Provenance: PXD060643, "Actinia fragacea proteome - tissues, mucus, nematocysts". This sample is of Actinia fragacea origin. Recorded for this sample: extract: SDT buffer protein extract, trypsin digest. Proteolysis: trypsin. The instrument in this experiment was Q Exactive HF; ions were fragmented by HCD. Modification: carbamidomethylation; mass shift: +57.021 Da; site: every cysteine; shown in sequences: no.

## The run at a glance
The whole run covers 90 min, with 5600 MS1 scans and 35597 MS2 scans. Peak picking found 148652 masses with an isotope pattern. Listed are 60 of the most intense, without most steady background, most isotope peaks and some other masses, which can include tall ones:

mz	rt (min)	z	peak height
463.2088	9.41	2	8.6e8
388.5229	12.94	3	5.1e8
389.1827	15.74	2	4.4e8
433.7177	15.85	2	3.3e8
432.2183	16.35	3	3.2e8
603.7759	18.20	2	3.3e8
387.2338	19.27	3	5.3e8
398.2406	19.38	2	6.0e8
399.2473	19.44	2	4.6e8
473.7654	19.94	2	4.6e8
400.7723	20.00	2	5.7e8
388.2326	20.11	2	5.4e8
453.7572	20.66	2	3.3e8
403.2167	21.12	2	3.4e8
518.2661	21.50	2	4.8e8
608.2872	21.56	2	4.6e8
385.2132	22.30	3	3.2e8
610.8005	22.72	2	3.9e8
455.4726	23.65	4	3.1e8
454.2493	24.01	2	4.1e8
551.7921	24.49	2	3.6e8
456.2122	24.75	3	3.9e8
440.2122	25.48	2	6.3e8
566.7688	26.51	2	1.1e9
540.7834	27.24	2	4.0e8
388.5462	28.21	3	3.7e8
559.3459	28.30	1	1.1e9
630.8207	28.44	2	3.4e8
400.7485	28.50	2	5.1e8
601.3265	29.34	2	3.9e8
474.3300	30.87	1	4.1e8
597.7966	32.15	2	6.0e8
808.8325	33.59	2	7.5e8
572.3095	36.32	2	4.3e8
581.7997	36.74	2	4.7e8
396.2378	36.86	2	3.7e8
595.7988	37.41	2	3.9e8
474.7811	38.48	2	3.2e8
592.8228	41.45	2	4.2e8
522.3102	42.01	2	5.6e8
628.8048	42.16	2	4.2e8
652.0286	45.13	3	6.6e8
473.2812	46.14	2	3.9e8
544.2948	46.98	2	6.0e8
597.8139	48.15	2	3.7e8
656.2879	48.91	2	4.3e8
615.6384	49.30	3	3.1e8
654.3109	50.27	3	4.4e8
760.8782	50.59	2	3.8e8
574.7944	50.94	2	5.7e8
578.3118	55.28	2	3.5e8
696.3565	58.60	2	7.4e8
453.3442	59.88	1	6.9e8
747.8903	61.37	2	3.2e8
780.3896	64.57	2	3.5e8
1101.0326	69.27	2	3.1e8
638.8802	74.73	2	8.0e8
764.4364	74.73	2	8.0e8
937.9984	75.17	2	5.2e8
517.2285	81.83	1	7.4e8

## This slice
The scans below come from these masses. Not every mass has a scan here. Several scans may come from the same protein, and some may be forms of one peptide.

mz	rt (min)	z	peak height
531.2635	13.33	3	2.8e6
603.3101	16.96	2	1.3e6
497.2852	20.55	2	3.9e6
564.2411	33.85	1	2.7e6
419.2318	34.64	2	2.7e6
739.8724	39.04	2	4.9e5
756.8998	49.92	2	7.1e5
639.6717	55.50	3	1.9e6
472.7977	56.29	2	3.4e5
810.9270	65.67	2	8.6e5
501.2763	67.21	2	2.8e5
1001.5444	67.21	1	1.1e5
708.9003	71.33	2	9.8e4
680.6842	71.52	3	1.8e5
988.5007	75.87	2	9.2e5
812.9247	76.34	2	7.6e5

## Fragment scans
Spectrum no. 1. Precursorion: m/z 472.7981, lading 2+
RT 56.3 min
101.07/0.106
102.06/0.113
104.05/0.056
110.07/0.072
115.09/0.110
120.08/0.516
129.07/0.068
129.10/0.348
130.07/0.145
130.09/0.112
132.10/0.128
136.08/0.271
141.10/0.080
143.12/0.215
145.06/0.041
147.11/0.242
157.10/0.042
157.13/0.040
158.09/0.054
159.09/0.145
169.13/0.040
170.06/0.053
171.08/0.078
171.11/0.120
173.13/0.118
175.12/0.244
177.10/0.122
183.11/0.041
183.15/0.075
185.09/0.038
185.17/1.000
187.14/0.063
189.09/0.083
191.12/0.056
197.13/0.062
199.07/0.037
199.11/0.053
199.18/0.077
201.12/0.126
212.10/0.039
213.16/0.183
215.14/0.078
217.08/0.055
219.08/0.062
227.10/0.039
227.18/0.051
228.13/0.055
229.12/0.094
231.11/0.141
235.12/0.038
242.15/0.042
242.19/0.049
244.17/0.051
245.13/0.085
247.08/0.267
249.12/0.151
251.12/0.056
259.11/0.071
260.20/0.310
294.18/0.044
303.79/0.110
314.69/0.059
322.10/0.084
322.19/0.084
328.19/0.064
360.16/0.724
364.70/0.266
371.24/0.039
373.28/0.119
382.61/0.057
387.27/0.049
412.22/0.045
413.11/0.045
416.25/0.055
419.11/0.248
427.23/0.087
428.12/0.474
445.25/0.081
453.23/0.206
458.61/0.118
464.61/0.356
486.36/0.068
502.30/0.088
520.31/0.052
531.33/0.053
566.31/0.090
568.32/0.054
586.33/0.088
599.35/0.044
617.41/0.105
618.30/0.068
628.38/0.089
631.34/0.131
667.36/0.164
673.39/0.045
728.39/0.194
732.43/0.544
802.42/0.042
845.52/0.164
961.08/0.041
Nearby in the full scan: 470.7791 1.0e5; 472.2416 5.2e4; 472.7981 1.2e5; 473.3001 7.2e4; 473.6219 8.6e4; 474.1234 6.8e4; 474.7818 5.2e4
Assignments: [(147.11, "y1 +K"), (260.20, "y2 +I"), (373.28, "y3 +I"), (486.36, "y4 +L"), (617.41, "y5 +M"), (732.43, "y6 +D"), (845.52, "y7 +I"), (213.16, "b2 +VI"), (328.19, "b3 +D"), (129.10, "y1-H2O"), (130.09, "y1-NH3"), (242.19, "y2-H2O"), (185.17, "a2"), (360.16, "int(IDM)"), (104.05, "M immonium")]
What it could be:
1. VIDMLIIK (confidence 99%)
From: NADH dehydrogenase [ubiquinone] 1 alpha subcomplex subunit 6 (LOC116305858, A0A6P8J0K1, Actinia tenebrosa)

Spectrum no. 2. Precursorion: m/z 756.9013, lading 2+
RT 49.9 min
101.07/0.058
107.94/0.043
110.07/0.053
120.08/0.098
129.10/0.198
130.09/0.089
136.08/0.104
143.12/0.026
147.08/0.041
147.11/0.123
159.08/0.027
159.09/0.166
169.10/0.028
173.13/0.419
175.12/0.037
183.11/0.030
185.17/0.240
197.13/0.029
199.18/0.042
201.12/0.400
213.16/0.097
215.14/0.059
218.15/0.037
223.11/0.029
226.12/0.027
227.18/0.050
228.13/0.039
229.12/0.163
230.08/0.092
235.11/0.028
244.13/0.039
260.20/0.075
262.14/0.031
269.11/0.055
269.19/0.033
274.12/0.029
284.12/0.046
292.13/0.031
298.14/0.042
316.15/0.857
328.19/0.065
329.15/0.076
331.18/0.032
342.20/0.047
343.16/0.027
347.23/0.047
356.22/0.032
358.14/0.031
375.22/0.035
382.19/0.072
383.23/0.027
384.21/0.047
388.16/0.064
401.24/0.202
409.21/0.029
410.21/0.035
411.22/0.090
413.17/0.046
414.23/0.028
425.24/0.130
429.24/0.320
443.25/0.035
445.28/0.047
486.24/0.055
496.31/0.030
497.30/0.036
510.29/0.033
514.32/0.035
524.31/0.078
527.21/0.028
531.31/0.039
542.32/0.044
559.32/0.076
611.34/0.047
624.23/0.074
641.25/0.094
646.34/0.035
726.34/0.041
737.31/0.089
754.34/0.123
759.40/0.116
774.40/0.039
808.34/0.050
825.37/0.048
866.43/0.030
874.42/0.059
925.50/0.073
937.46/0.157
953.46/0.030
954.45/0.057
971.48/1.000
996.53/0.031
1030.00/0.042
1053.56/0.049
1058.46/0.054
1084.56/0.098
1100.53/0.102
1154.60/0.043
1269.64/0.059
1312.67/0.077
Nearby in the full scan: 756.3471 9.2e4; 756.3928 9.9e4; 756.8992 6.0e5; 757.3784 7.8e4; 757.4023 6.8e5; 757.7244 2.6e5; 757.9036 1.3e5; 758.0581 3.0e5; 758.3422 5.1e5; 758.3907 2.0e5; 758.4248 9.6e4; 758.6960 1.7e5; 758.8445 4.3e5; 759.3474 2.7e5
Assignments: [(147.11, "y1 +K"), (218.15, "y2 +A"), (445.28, "y4 +NI"), (559.32, "y5 +N"), (759.40, "y7 +AE"), (874.42, "y8 +D"), (971.48, "y9 +P"), (486.24, "y9 2+"), (1084.56, "y10 +L"), (1312.67, "y12 +DL"), (201.12, "b2 +TV"), (316.15, "b3 +D"), (429.24, "b4 +L"), (542.32, "b5 +L"), (129.10, "y1-H2O"), (130.09, "y1-NH3"), (953.46, "y9-H2O"), (954.45, "y9-NH3"), (183.11, "b2-H2O"), (298.14, "b3-H2O"), (411.22, "b4-H2O"), (524.31, "b5-H2O"), (173.13, "a2"), (401.24, "a4"), (514.32, "a5"), (199.18, "int(LL-CO)"), (227.18, "int(LL)"), (228.13, "int(NI)"), (229.12, "int(DL)"), (284.12, "int(PDA)"), (328.19, "int(VDL)"), (342.20, "int(DLL)"), (358.14, "int(ENN)"), (413.17, "int(PDAE)"), (527.21, "int(PDAEN)"), (641.25, "int(PDAENN)")]
What it could be:
1. TVDLLPDAENNIAK (confidence 99%)
From: Coiled-coil domain-containing protein 22 homolog (LOC116292606, A0A6P8HHD1, Actinia tenebrosa)

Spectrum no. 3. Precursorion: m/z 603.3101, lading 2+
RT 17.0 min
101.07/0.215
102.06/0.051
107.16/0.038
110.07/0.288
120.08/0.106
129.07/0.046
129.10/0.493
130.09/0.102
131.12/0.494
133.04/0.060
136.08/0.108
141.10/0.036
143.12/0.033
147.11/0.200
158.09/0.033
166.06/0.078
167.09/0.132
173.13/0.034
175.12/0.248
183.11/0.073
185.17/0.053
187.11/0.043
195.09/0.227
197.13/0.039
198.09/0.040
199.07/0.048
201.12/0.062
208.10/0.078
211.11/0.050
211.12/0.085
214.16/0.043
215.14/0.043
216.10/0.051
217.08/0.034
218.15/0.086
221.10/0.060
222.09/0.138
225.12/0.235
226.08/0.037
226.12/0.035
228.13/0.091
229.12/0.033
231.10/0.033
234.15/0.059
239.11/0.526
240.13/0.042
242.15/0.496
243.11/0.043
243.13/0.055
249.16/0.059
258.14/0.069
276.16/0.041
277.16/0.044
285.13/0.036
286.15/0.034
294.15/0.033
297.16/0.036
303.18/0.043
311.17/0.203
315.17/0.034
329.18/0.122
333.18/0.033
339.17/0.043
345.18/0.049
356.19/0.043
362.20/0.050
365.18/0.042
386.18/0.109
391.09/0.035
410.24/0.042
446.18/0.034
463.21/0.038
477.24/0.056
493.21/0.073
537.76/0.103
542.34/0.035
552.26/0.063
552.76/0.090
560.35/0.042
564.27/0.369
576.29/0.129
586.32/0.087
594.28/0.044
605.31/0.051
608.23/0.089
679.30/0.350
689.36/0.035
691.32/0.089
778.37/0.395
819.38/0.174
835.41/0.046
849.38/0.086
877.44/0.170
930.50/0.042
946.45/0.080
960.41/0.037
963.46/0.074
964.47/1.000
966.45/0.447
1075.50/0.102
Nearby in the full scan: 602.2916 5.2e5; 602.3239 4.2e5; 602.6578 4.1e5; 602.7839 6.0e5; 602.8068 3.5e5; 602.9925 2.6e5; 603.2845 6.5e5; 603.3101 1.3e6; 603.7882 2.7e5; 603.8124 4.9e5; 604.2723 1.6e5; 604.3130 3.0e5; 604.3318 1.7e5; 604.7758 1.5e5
Assignments: [(175.12, "y1 +R"), (303.18, "y2 +Q"), (477.24, "y4 +SS"), (564.27, "y5 +S"), (679.30, "y6 +D"), (778.37, "y7 +V"), (877.44, "y8 +V"), (964.47, "y9 +S"), (242.15, "b2 +LQ"), (329.18, "b3 +S"), (158.09, "y1-NH3"), (286.15, "y2-NH3"), (1075.50, "y10-NH3"), (537.76, "y10-H2O 2+"), (225.12, "b2-NH3"), (311.17, "b3-H2O"), (410.24, "b4-H2O"), (214.16, "a2"), (297.16, "int(QSV-H2O)"), (315.17, "int(QSV)"), (101.07, "Q immonium")]
What it could be:
1. LQSVVDSSSQR (confidence 99%)
From: Coiled-coil domain-containing protein 22 homolog (LOC116292606, A0A6P8HHD1, Actinia tenebrosa)
Probable second peptide in the scan: THFQDLCQR, 2+, precursor 602.78. Ions: b2 239.11, b3 386.18, y3 463.21, y4 576.29, y5 691.32, y6 819.38, y7 966.45

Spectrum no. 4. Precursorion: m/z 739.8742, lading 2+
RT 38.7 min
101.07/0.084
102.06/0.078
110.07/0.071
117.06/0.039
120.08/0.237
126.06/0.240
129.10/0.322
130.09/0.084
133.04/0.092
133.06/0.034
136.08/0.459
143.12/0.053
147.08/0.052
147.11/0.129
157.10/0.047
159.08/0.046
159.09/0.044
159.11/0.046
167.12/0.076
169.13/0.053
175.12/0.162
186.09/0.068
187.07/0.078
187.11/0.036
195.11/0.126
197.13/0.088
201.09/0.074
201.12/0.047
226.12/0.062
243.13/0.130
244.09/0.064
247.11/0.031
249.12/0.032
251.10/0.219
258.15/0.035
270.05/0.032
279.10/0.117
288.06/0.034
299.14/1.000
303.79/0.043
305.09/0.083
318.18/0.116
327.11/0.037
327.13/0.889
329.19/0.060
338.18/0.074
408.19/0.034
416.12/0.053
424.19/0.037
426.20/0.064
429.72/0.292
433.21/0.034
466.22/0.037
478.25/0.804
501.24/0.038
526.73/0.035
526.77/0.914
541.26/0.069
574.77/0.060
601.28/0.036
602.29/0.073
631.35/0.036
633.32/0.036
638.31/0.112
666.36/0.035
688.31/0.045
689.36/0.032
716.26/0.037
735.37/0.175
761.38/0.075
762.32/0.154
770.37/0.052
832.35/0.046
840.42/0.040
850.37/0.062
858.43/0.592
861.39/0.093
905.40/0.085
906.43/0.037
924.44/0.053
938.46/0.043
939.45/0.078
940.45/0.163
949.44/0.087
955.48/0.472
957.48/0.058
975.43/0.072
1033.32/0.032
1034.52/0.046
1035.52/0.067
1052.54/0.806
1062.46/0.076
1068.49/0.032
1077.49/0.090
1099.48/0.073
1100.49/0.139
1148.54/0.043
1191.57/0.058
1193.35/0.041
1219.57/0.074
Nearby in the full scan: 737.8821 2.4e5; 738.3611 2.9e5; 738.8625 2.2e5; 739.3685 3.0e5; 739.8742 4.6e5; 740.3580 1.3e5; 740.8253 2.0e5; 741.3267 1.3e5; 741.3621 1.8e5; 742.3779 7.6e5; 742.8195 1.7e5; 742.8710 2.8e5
Assignments: [(147.11, "y1 +K"), (318.18, "y3 +GN"), (433.21, "y4 +D"), (633.32, "y6 +SL"), (761.38, "y8 +GA"), (858.43, "y9 +P"), (429.72, "y9 2+"), (955.48, "y10 +P"), (478.25, "y10 2+"), (1052.54, "y11 +P"), (526.77, "y11 2+"), (327.13, "b2 +YY"), (426.20, "b3 +V"), (129.10, "y1-H2O"), (130.09, "y1-NH3"), (840.42, "y9-H2O"), (938.46, "y10-NH3"), (1034.52, "y11-H2O"), (1035.52, "y11-NH3"), (408.19, "b3-H2O"), (602.29, "b5-H2O"), (299.14, "a2"), (159.08, "int(AS)"), (167.12, "int(PP-CO)"), (169.13, "int(VP-CO)"), (195.11, "int(PP)"), (197.13, "int(VP)"), (201.12, "int(SL)"), (226.12, "int(PGA)"), (541.26, "int(PGASLD)"), (136.08, "Y immonium")]
What it could be:
1. YYVPPPGASLDGNK as its M+1 isotope (confidence 99%)
From: beta-N-acetylhexosaminidase (LOC116300345, A0A6P8IAC6, Actinia tenebrosa)

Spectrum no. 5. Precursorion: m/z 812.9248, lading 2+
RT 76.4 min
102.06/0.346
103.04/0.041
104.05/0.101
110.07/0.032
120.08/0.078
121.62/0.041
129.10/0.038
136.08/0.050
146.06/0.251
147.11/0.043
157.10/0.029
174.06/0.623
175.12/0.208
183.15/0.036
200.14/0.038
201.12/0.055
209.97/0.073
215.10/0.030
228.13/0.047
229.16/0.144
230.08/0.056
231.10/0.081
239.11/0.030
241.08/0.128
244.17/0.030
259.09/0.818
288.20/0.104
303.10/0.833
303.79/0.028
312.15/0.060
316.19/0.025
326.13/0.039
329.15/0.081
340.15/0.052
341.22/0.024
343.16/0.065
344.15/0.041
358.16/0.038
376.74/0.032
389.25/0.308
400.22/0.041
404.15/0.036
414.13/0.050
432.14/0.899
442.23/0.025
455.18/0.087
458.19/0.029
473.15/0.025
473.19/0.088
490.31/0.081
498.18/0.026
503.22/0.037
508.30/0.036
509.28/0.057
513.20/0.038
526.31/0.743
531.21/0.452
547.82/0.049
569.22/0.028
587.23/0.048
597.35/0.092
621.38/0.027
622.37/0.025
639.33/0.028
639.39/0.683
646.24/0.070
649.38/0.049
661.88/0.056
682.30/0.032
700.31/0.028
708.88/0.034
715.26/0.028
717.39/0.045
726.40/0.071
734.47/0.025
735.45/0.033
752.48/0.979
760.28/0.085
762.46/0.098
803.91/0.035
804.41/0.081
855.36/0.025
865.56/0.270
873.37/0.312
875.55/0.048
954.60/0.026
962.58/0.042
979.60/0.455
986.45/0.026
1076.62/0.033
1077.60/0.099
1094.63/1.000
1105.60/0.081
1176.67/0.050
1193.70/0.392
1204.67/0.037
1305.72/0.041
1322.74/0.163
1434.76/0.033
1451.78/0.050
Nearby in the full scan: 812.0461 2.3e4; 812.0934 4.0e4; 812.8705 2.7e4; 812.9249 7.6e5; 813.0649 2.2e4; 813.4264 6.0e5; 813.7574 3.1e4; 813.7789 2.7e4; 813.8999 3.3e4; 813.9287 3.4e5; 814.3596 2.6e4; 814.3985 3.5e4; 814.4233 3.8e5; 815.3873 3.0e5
Assignments: [(175.12, "y1 +R"), (288.20, "y2 +L"), (389.25, "y3 +T"), (526.31, "y4 +H"), (639.39, "y5 +I"), (752.48, "y6 +I"), (376.74, "y6 2+"), (865.56, "y7 +I"), (979.60, "y8 +N"), (490.31, "y8 2+"), (1094.63, "y9 +D"), (547.82, "y9 2+"), (1193.70, "y10 +V"), (597.35, "y10 2+"), (1322.74, "y11 +E"), (661.88, "y11 2+"), (1451.78, "y12 +E"), (726.40, "y12 2+"), (174.06, "b1 +[Acetyl]-M"), (303.10, "b2 +E"), (432.14, "b3 +E"), (531.21, "b4 +V"), (646.24, "b5 +D"), (760.28, "b6 +N"), (873.37, "b7 +I"), (986.45, "b8 +I"), (508.30, "y4-H2O"), (509.28, "y4-NH3"), (621.38, "y5-H2O"), (622.37, "y5-NH3"), (734.47, "y6-H2O"), (735.45, "y6-NH3"), (962.58, "y8-NH3"), (1076.62, "y9-H2O"), (1077.60, "y9-NH3"), (1176.67, "y10-NH3"), (1305.72, "y11-NH3"), (1434.76, "y12-NH3"), (717.39, "y12-H2O 2+"), (414.13, "b3-H2O"), (513.20, "b4-H2O"), (855.36, "b7-H2O"), (146.06, "a1"), (404.15, "a3"), (503.22, "a4"), (803.91, "p-H2O 2+"), (804.41, "p-NH3 2+"), (200.14, "int(NI-CO)"), (215.10, "int(VD)"), (228.13, "int(NI)"), (230.08, "int(DN)"), (231.10, "int(EE-CO)"), (239.11, "int(HT)"), (241.08, "int(EE-H2O)"), (259.09, "int(EE)"), (326.13, "int(EVD-H2O)"), (329.15, "int(VDN)"), (340.15, "int(EEV-H2O)"), (341.22, "int(NII)"), (343.16, "int(DNI)"), (344.15, "int(EVD)"), (358.16, "int(EEV)"), (442.23, "int(VDNI)"), (458.19, "int(EVDN)"), (473.19, "int(EEVD)"), (102.06, "E immonium"), (104.05, "M immonium"), (110.07, "H immonium")]
What it could be:
1. [Acetyl]-MEEVDNIIIHTLR (confidence 99%)
From: Coiled-coil domain-containing protein 22 homolog (LOC116292606, A0A6P8HHD1, Actinia tenebrosa)

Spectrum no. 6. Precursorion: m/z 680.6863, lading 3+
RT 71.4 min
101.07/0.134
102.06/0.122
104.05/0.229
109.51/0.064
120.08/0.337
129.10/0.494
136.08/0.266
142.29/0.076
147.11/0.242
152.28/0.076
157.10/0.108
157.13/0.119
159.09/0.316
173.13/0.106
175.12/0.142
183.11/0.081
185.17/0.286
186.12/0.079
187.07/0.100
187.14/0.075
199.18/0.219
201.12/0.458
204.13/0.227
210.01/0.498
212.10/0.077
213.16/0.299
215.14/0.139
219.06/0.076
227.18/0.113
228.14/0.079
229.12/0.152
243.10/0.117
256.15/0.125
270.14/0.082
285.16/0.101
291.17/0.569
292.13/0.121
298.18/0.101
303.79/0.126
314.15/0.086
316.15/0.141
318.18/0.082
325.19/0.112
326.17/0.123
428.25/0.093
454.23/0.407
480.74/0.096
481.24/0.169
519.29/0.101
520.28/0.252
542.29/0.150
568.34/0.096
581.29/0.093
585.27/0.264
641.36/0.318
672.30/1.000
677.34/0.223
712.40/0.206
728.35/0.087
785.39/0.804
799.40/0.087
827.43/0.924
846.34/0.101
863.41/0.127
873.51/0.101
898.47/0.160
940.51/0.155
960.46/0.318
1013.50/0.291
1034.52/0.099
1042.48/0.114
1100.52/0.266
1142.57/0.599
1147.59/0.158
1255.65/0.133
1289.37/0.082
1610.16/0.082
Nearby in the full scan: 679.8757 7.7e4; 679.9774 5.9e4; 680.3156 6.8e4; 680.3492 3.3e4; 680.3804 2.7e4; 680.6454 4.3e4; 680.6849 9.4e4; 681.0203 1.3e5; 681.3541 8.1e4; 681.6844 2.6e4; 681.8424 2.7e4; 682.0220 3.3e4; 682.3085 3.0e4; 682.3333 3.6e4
Assignments: [(147.11, "y1 +K"), (204.13, "y2 +G"), (291.17, "y3 +S"), (454.23, "y4 +Y"), (585.27, "y5 +M"), (672.30, "y6 +S"), (785.39, "y7 +I"), (898.47, "y8 +I"), (1013.50, "y9 +D"), (1100.52, "y10 +S"), (428.25, "b4"), (542.29, "b6 +GG"), (641.36, "b7 +V"), (712.40, "b8 +A"), (827.43, "b9 +D"), (940.51, "b10 +L"), (1142.57, "b12 +SD"), (1255.65, "b13 +I"), (129.10, "y1-H2O"), (186.12, "y2-H2O"), (157.10, "int(GV)"), (173.13, "int(LS-CO)"), (183.11, "int(LS-H2O)"), (187.07, "int(AD)"), (199.18, "int(II-CO)"), (201.12, "int(LS)"), (227.18, "int(II)"), (228.14, "int(GVA)"), (229.12, "int(VE)"), (285.16, "int(AGGV)"), (316.15, "int(DLS)"), (102.06, "E immonium"), (104.05, "M immonium"), (136.08, "Y immonium")]
What it could be:
1. KVEAGGVADLSDIISMYSGK (confidence 99%)
From: Coiled-coil domain-containing protein 22 homolog (LOC116292606, A0A6P8HHD1, Actinia tenebrosa)

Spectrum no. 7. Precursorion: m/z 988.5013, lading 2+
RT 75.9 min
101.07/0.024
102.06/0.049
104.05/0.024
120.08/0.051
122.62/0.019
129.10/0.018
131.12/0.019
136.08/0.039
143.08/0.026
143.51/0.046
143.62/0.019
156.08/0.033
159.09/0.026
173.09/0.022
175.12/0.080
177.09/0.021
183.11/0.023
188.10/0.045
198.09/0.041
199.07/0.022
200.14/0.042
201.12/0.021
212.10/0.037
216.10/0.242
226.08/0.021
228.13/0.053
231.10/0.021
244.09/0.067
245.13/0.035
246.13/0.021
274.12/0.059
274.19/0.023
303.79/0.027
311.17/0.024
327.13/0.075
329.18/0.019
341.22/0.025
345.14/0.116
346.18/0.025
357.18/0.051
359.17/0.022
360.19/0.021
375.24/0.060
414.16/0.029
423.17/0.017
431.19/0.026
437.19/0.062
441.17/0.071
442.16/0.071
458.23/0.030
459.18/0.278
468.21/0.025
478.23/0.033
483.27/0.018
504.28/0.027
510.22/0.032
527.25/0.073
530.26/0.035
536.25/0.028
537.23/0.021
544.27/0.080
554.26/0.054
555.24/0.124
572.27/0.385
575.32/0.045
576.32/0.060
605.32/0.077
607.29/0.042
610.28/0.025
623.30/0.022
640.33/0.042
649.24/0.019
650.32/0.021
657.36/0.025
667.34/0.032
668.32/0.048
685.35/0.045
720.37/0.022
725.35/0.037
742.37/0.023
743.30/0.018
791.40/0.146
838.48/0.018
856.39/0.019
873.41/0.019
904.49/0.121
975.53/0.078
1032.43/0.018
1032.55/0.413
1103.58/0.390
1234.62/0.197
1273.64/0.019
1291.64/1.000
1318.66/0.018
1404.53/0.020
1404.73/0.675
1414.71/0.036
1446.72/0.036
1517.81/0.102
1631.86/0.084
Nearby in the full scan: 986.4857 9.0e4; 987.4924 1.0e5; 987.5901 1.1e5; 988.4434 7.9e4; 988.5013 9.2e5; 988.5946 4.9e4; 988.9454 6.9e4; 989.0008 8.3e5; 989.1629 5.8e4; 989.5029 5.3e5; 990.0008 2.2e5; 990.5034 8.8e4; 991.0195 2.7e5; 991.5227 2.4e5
Assignments: nothing assigned
What it could be: not identified

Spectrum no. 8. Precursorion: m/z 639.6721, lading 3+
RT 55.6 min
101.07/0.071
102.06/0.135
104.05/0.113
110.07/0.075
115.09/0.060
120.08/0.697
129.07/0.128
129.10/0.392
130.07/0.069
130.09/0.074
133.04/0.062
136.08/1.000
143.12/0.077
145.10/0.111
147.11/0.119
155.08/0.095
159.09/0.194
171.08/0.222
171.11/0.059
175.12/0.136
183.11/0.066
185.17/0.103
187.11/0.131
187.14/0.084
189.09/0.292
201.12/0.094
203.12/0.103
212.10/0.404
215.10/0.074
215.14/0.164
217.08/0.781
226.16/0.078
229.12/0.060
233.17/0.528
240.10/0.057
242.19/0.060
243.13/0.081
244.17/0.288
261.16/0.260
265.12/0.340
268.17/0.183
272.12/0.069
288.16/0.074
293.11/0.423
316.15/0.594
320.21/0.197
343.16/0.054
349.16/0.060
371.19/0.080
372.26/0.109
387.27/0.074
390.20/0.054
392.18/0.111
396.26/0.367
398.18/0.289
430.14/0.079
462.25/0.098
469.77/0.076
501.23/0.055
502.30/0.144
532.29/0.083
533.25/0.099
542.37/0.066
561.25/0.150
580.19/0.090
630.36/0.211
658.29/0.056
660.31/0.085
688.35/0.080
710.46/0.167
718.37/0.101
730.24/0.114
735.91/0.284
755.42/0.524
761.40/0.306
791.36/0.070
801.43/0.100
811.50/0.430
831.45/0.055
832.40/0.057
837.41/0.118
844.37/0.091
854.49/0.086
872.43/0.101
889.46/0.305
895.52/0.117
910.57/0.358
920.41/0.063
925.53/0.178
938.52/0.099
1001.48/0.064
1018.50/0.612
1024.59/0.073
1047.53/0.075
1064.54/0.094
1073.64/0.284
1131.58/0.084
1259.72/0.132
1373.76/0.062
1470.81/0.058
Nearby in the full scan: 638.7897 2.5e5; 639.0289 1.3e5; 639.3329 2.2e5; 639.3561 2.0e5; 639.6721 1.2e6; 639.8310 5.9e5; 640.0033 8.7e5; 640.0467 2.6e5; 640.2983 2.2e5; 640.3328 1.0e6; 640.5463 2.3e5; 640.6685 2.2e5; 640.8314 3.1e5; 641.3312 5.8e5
Assignments: nothing assigned
What it could be: no peptide assigned

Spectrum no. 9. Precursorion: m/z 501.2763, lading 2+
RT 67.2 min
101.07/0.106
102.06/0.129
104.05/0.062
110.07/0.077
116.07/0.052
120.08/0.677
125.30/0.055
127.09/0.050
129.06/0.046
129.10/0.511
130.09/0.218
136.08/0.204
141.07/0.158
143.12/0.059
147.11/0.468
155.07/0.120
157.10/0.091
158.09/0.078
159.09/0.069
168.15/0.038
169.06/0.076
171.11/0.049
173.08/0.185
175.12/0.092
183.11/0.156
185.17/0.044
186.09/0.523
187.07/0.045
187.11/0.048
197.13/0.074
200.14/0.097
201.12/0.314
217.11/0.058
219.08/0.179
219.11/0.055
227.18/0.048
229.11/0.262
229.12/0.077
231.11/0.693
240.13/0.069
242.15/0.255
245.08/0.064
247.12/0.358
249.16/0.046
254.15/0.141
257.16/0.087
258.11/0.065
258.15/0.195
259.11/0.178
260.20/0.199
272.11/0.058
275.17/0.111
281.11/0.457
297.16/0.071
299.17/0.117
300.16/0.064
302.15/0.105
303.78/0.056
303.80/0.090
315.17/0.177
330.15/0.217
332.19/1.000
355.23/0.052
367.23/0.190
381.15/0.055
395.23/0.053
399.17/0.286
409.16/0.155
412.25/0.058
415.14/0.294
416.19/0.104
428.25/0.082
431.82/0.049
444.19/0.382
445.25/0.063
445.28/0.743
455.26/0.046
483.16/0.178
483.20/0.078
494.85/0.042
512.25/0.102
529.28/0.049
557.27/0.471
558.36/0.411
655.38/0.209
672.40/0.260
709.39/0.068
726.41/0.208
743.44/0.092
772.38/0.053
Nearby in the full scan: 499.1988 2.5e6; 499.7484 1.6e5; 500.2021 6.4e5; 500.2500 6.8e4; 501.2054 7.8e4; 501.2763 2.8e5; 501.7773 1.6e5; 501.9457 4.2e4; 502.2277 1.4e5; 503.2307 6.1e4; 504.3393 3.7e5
Assignments: [(147.11, "y1 +K"), (275.17, "y2 +Q"), (332.19, "y3 +G"), (445.28, "y4 +L"), (558.36, "y5 +L"), (672.40, "y6 +N"), (743.44, "y7 +A"), (259.11, "b2 +[Gln->pyro-Glu]-QF"), (330.15, "b3 +A"), (444.19, "b4 +N"), (557.27, "b5 +L"), (129.10, "y1-H2O"), (130.09, "y1-NH3"), (257.16, "y2-H2O"), (258.15, "y2-NH3"), (315.17, "y3-NH3"), (428.25, "y4-NH3"), (655.38, "y6-NH3"), (726.41, "y7-NH3"), (231.11, "a2"), (302.15, "a3"), (416.19, "a4"), (529.28, "a5"), (143.12, "int(LG-CO)"), (158.09, "int(AN-CO)"), (171.11, "int(LG)"), (186.09, "int(AN)"), (219.11, "int(FA)"), (227.18, "int(LL)"), (299.17, "int(ANL)"), (412.25, "int(ANLL)"), (101.07, "Q immonium"), (120.08, "F immonium")]
What it could be:
1. [Gln->pyro-Glu]-QFANLLGQK (confidence 99%)
From: beta-N-acetylhexosaminidase (LOC116300345, A0A6P8IAC6, Actinia tenebrosa)

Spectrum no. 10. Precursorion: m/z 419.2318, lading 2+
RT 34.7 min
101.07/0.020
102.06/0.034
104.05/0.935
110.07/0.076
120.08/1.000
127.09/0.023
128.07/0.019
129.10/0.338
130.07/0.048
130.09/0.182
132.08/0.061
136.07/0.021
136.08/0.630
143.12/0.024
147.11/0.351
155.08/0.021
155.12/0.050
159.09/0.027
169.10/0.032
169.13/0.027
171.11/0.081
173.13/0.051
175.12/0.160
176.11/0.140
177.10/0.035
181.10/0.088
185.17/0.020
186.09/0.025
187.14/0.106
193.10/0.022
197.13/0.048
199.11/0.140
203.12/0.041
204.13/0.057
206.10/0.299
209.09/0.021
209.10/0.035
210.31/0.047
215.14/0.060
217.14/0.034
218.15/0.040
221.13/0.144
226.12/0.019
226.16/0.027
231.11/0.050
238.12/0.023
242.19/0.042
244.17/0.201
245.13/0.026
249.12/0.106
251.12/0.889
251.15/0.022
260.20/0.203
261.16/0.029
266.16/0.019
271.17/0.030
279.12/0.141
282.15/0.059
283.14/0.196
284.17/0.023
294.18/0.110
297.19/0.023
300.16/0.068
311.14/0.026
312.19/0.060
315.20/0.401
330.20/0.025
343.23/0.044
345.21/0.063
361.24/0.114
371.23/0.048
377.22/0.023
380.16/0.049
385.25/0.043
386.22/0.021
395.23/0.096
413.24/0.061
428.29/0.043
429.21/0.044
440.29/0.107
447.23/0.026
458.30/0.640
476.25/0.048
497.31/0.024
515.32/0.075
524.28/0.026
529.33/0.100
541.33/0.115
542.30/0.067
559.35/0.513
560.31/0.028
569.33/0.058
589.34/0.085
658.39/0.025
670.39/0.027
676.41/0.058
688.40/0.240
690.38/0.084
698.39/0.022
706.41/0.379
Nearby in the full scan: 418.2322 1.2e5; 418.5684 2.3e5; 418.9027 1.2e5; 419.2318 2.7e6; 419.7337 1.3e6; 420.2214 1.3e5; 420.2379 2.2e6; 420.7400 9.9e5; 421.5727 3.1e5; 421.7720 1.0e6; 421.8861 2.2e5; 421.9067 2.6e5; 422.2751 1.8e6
Assignments: [(147.11, "y1 +K"), (260.20, "y2 +L"), (361.24, "y3 +T"), (458.30, "y4 +P"), (559.35, "y5 +T"), (706.41, "y6 +F"), (279.12, "b2 +MF"), (380.16, "b3 +T"), (129.10, "y1-H2O"), (130.09, "y1-NH3"), (242.19, "y2-H2O"), (343.23, "y3-H2O"), (440.29, "y4-H2O"), (541.33, "y5-H2O"), (271.17, "y5-H2O 2+"), (688.40, "y6-H2O"), (251.12, "a2"), (171.11, "int(TP-CO)"), (181.10, "int(TP-H2O)"), (187.14, "int(TL-CO)"), (197.13, "int(TL-H2O)"), (199.11, "int(TP)"), (215.14, "int(TL)"), (221.13, "int(FT-CO)"), (231.11, "int(FT-H2O)"), (249.12, "int(FT)"), (282.15, "int(TPT-H2O)"), (294.18, "int(PTL-H2O)"), (300.16, "int(TPT)"), (312.19, "int(PTL)"), (413.24, "int(TPTL)"), (447.23, "int(FTPT)"), (104.05, "M immonium"), (120.08, "F immonium")]
What it could be:
1. MFTPTLK (confidence 99%)
From: Nucleoredoxin-like protein 2 (LOC116300290, A0A6P8IE83, Actinia tenebrosa)

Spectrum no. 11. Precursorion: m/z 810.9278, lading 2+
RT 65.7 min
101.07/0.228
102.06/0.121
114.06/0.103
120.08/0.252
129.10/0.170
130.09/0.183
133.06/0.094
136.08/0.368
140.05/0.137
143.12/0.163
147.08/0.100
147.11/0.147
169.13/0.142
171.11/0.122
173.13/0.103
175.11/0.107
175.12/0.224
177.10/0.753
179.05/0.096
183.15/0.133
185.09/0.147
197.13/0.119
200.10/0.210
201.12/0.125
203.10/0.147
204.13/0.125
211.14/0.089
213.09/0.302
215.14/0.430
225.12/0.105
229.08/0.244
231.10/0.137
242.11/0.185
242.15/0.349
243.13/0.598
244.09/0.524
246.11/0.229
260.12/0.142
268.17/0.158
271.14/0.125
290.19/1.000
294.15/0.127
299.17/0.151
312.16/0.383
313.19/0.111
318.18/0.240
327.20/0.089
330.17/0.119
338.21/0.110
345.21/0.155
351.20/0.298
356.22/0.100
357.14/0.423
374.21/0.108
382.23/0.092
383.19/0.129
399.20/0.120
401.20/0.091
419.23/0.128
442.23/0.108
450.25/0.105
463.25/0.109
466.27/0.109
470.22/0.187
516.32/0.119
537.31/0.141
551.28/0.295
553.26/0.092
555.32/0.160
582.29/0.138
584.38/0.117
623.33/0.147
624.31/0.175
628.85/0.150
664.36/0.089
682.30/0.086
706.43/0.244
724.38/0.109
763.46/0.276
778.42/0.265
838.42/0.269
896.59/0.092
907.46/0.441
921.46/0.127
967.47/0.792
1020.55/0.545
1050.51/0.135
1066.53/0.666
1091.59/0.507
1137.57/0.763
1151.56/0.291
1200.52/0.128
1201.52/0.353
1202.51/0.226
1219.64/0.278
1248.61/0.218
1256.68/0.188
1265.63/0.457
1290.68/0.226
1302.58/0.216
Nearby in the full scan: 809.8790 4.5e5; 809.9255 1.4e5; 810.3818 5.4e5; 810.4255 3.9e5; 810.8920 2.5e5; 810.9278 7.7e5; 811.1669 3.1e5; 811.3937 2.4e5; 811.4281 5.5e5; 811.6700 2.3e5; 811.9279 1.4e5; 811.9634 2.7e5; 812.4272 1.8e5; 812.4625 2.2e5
Assignments: [(175.12, "y1 +R"), (623.33, "y5"), (724.38, "y6 +T"), (838.42, "y7 +N"), (967.47, "y8 +E"), (1066.53, "y9 +V"), (1137.57, "y10 +A"), (1265.63, "y11 +Q"), (243.13, "b2 +EL"), (356.22, "b3 +I"), (555.32, "b5 +QA"), (1248.61, "y11-NH3"), (624.31, "y11-H2O 2+"), (225.12, "b2-H2O"), (338.21, "b3-H2O"), (466.27, "b4-H2O"), (537.31, "b5-H2O"), (102.06, "a1"), (215.14, "a2"), (299.17, "int(QAV)"), (313.19, "int(IQA)"), (318.18, "int(GFI)"), (419.23, "int(TGFI)"), (101.07, "Q immonium"), (120.08, "F immonium")]
What it could be:
1. ELIQAVENTGFIMR (confidence 99%)
From: Coiled-coil domain-containing protein 22 homolog (LOC116292606, A0A6P8HHD1, Actinia tenebrosa)

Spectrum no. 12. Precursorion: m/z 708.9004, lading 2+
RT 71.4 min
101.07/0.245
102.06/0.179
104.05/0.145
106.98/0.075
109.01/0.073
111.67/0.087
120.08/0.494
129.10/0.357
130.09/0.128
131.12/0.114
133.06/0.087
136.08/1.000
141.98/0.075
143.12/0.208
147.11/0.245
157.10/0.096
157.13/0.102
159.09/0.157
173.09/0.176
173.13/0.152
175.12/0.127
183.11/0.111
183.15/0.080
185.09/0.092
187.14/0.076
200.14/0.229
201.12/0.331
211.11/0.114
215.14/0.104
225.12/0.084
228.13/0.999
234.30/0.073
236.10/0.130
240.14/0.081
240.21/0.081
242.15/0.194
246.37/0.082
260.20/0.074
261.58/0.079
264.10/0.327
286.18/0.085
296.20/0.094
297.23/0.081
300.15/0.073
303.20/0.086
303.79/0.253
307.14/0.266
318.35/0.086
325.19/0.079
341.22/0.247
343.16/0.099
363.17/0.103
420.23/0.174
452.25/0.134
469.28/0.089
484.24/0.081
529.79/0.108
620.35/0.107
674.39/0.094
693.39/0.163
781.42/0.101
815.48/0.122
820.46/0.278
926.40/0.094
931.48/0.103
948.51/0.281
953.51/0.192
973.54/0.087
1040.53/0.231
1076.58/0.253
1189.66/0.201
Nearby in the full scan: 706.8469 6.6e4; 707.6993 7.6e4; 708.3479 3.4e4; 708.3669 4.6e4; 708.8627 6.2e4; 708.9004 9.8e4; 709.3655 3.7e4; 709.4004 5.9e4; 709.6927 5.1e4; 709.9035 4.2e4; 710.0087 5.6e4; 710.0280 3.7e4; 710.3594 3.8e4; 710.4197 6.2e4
Assignments: [(147.11, "y1 +K"), (307.14, "y2 +C"), (420.23, "y3 +L"), (620.35, "y5 +SL"), (820.46, "y7 +IS"), (948.51, "y8 +Q"), (1076.58, "y9 +Q"), (1189.66, "y10 +L"), (228.13, "b2 +LN"), (341.22, "b3 +L"), (469.28, "b4 +Q"), (129.10, "y1-H2O"), (130.09, "y1-NH3"), (529.79, "y9-H2O 2+"), (211.11, "b2-NH3"), (452.25, "b4-NH3"), (693.39, "b6-NH3"), (200.14, "a2"), (101.07, "Q immonium")]
What it could be:
1. LNLQQISSLLCK (confidence 99%)
From: GTPase-activating protein and VPS9 domain-containing protein 1-like (LOC116290189, A0A6P8HDB2, Actinia tenebrosa)

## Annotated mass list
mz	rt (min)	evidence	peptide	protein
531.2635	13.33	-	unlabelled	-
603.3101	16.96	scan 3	LQSVVDSSSQR	Coiled-coil domain-containing protein 22 homolog (A0A6P8HHD1)
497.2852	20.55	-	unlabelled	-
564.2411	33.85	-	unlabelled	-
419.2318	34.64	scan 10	MFTPTLK	Nucleoredoxin-like protein 2 (A0A6P8IE83)
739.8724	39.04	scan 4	YYVPPPGASLDGNK as its M+1 isotope	beta-N-acetylhexosaminidase (A0A6P8IAC6)
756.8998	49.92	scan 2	TVDLLPDAENNIAK	Coiled-coil domain-containing protein 22 homolog (A0A6P8HHD1)
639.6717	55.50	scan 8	unlabelled	-
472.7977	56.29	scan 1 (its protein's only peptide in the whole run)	VIDMLIIK	NADH dehydrogenase [ubiquinone] 1 alpha subcomplex subunit 6 (A0A6P8J0K1) (rests on one peptide)
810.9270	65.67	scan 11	ELIQAVENTGFIMR	Coiled-coil domain-containing protein 22 homolog (A0A6P8HHD1)
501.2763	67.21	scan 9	[Gln->pyro-Glu]-QFANLLGQK	beta-N-acetylhexosaminidase (A0A6P8IAC6)
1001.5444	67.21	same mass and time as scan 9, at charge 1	[Gln->pyro-Glu]-QFANLLGQK	beta-N-acetylhexosaminidase (A0A6P8IAC6)
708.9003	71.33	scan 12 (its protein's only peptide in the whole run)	LNLQQISSLLCK	GTPase-activating protein and VPS9 domain-containing protein 1-like (A0A6P8HDB2) (rests on one peptide)
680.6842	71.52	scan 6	KVEAGGVADLSDIISMYSGK	Coiled-coil domain-containing protein 22 homolog (A0A6P8HHD1)
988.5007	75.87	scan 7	unlabelled	-
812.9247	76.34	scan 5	[Acetyl]-MEEVDNIIIHTLR	Coiled-coil domain-containing protein 22 homolog (A0A6P8HHD1)

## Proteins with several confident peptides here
- Scans 2, 3, 5, 6 and 11: 5 peptides of Coiled-coil domain-containing protein 22 homolog (LOC116292606, A0A6P8HHD1, Actinia tenebrosa). These scans cover residues 1-13, 272-291, 401-425 and 581-594 of its 641 residues.
- Scans 4 and 9: 2 peptides of beta-N-acetylhexosaminidase (LOC116300345, A0A6P8IAC6, Actinia tenebrosa). These scans cover residues 774-782 and 794-807 of its 891 residues.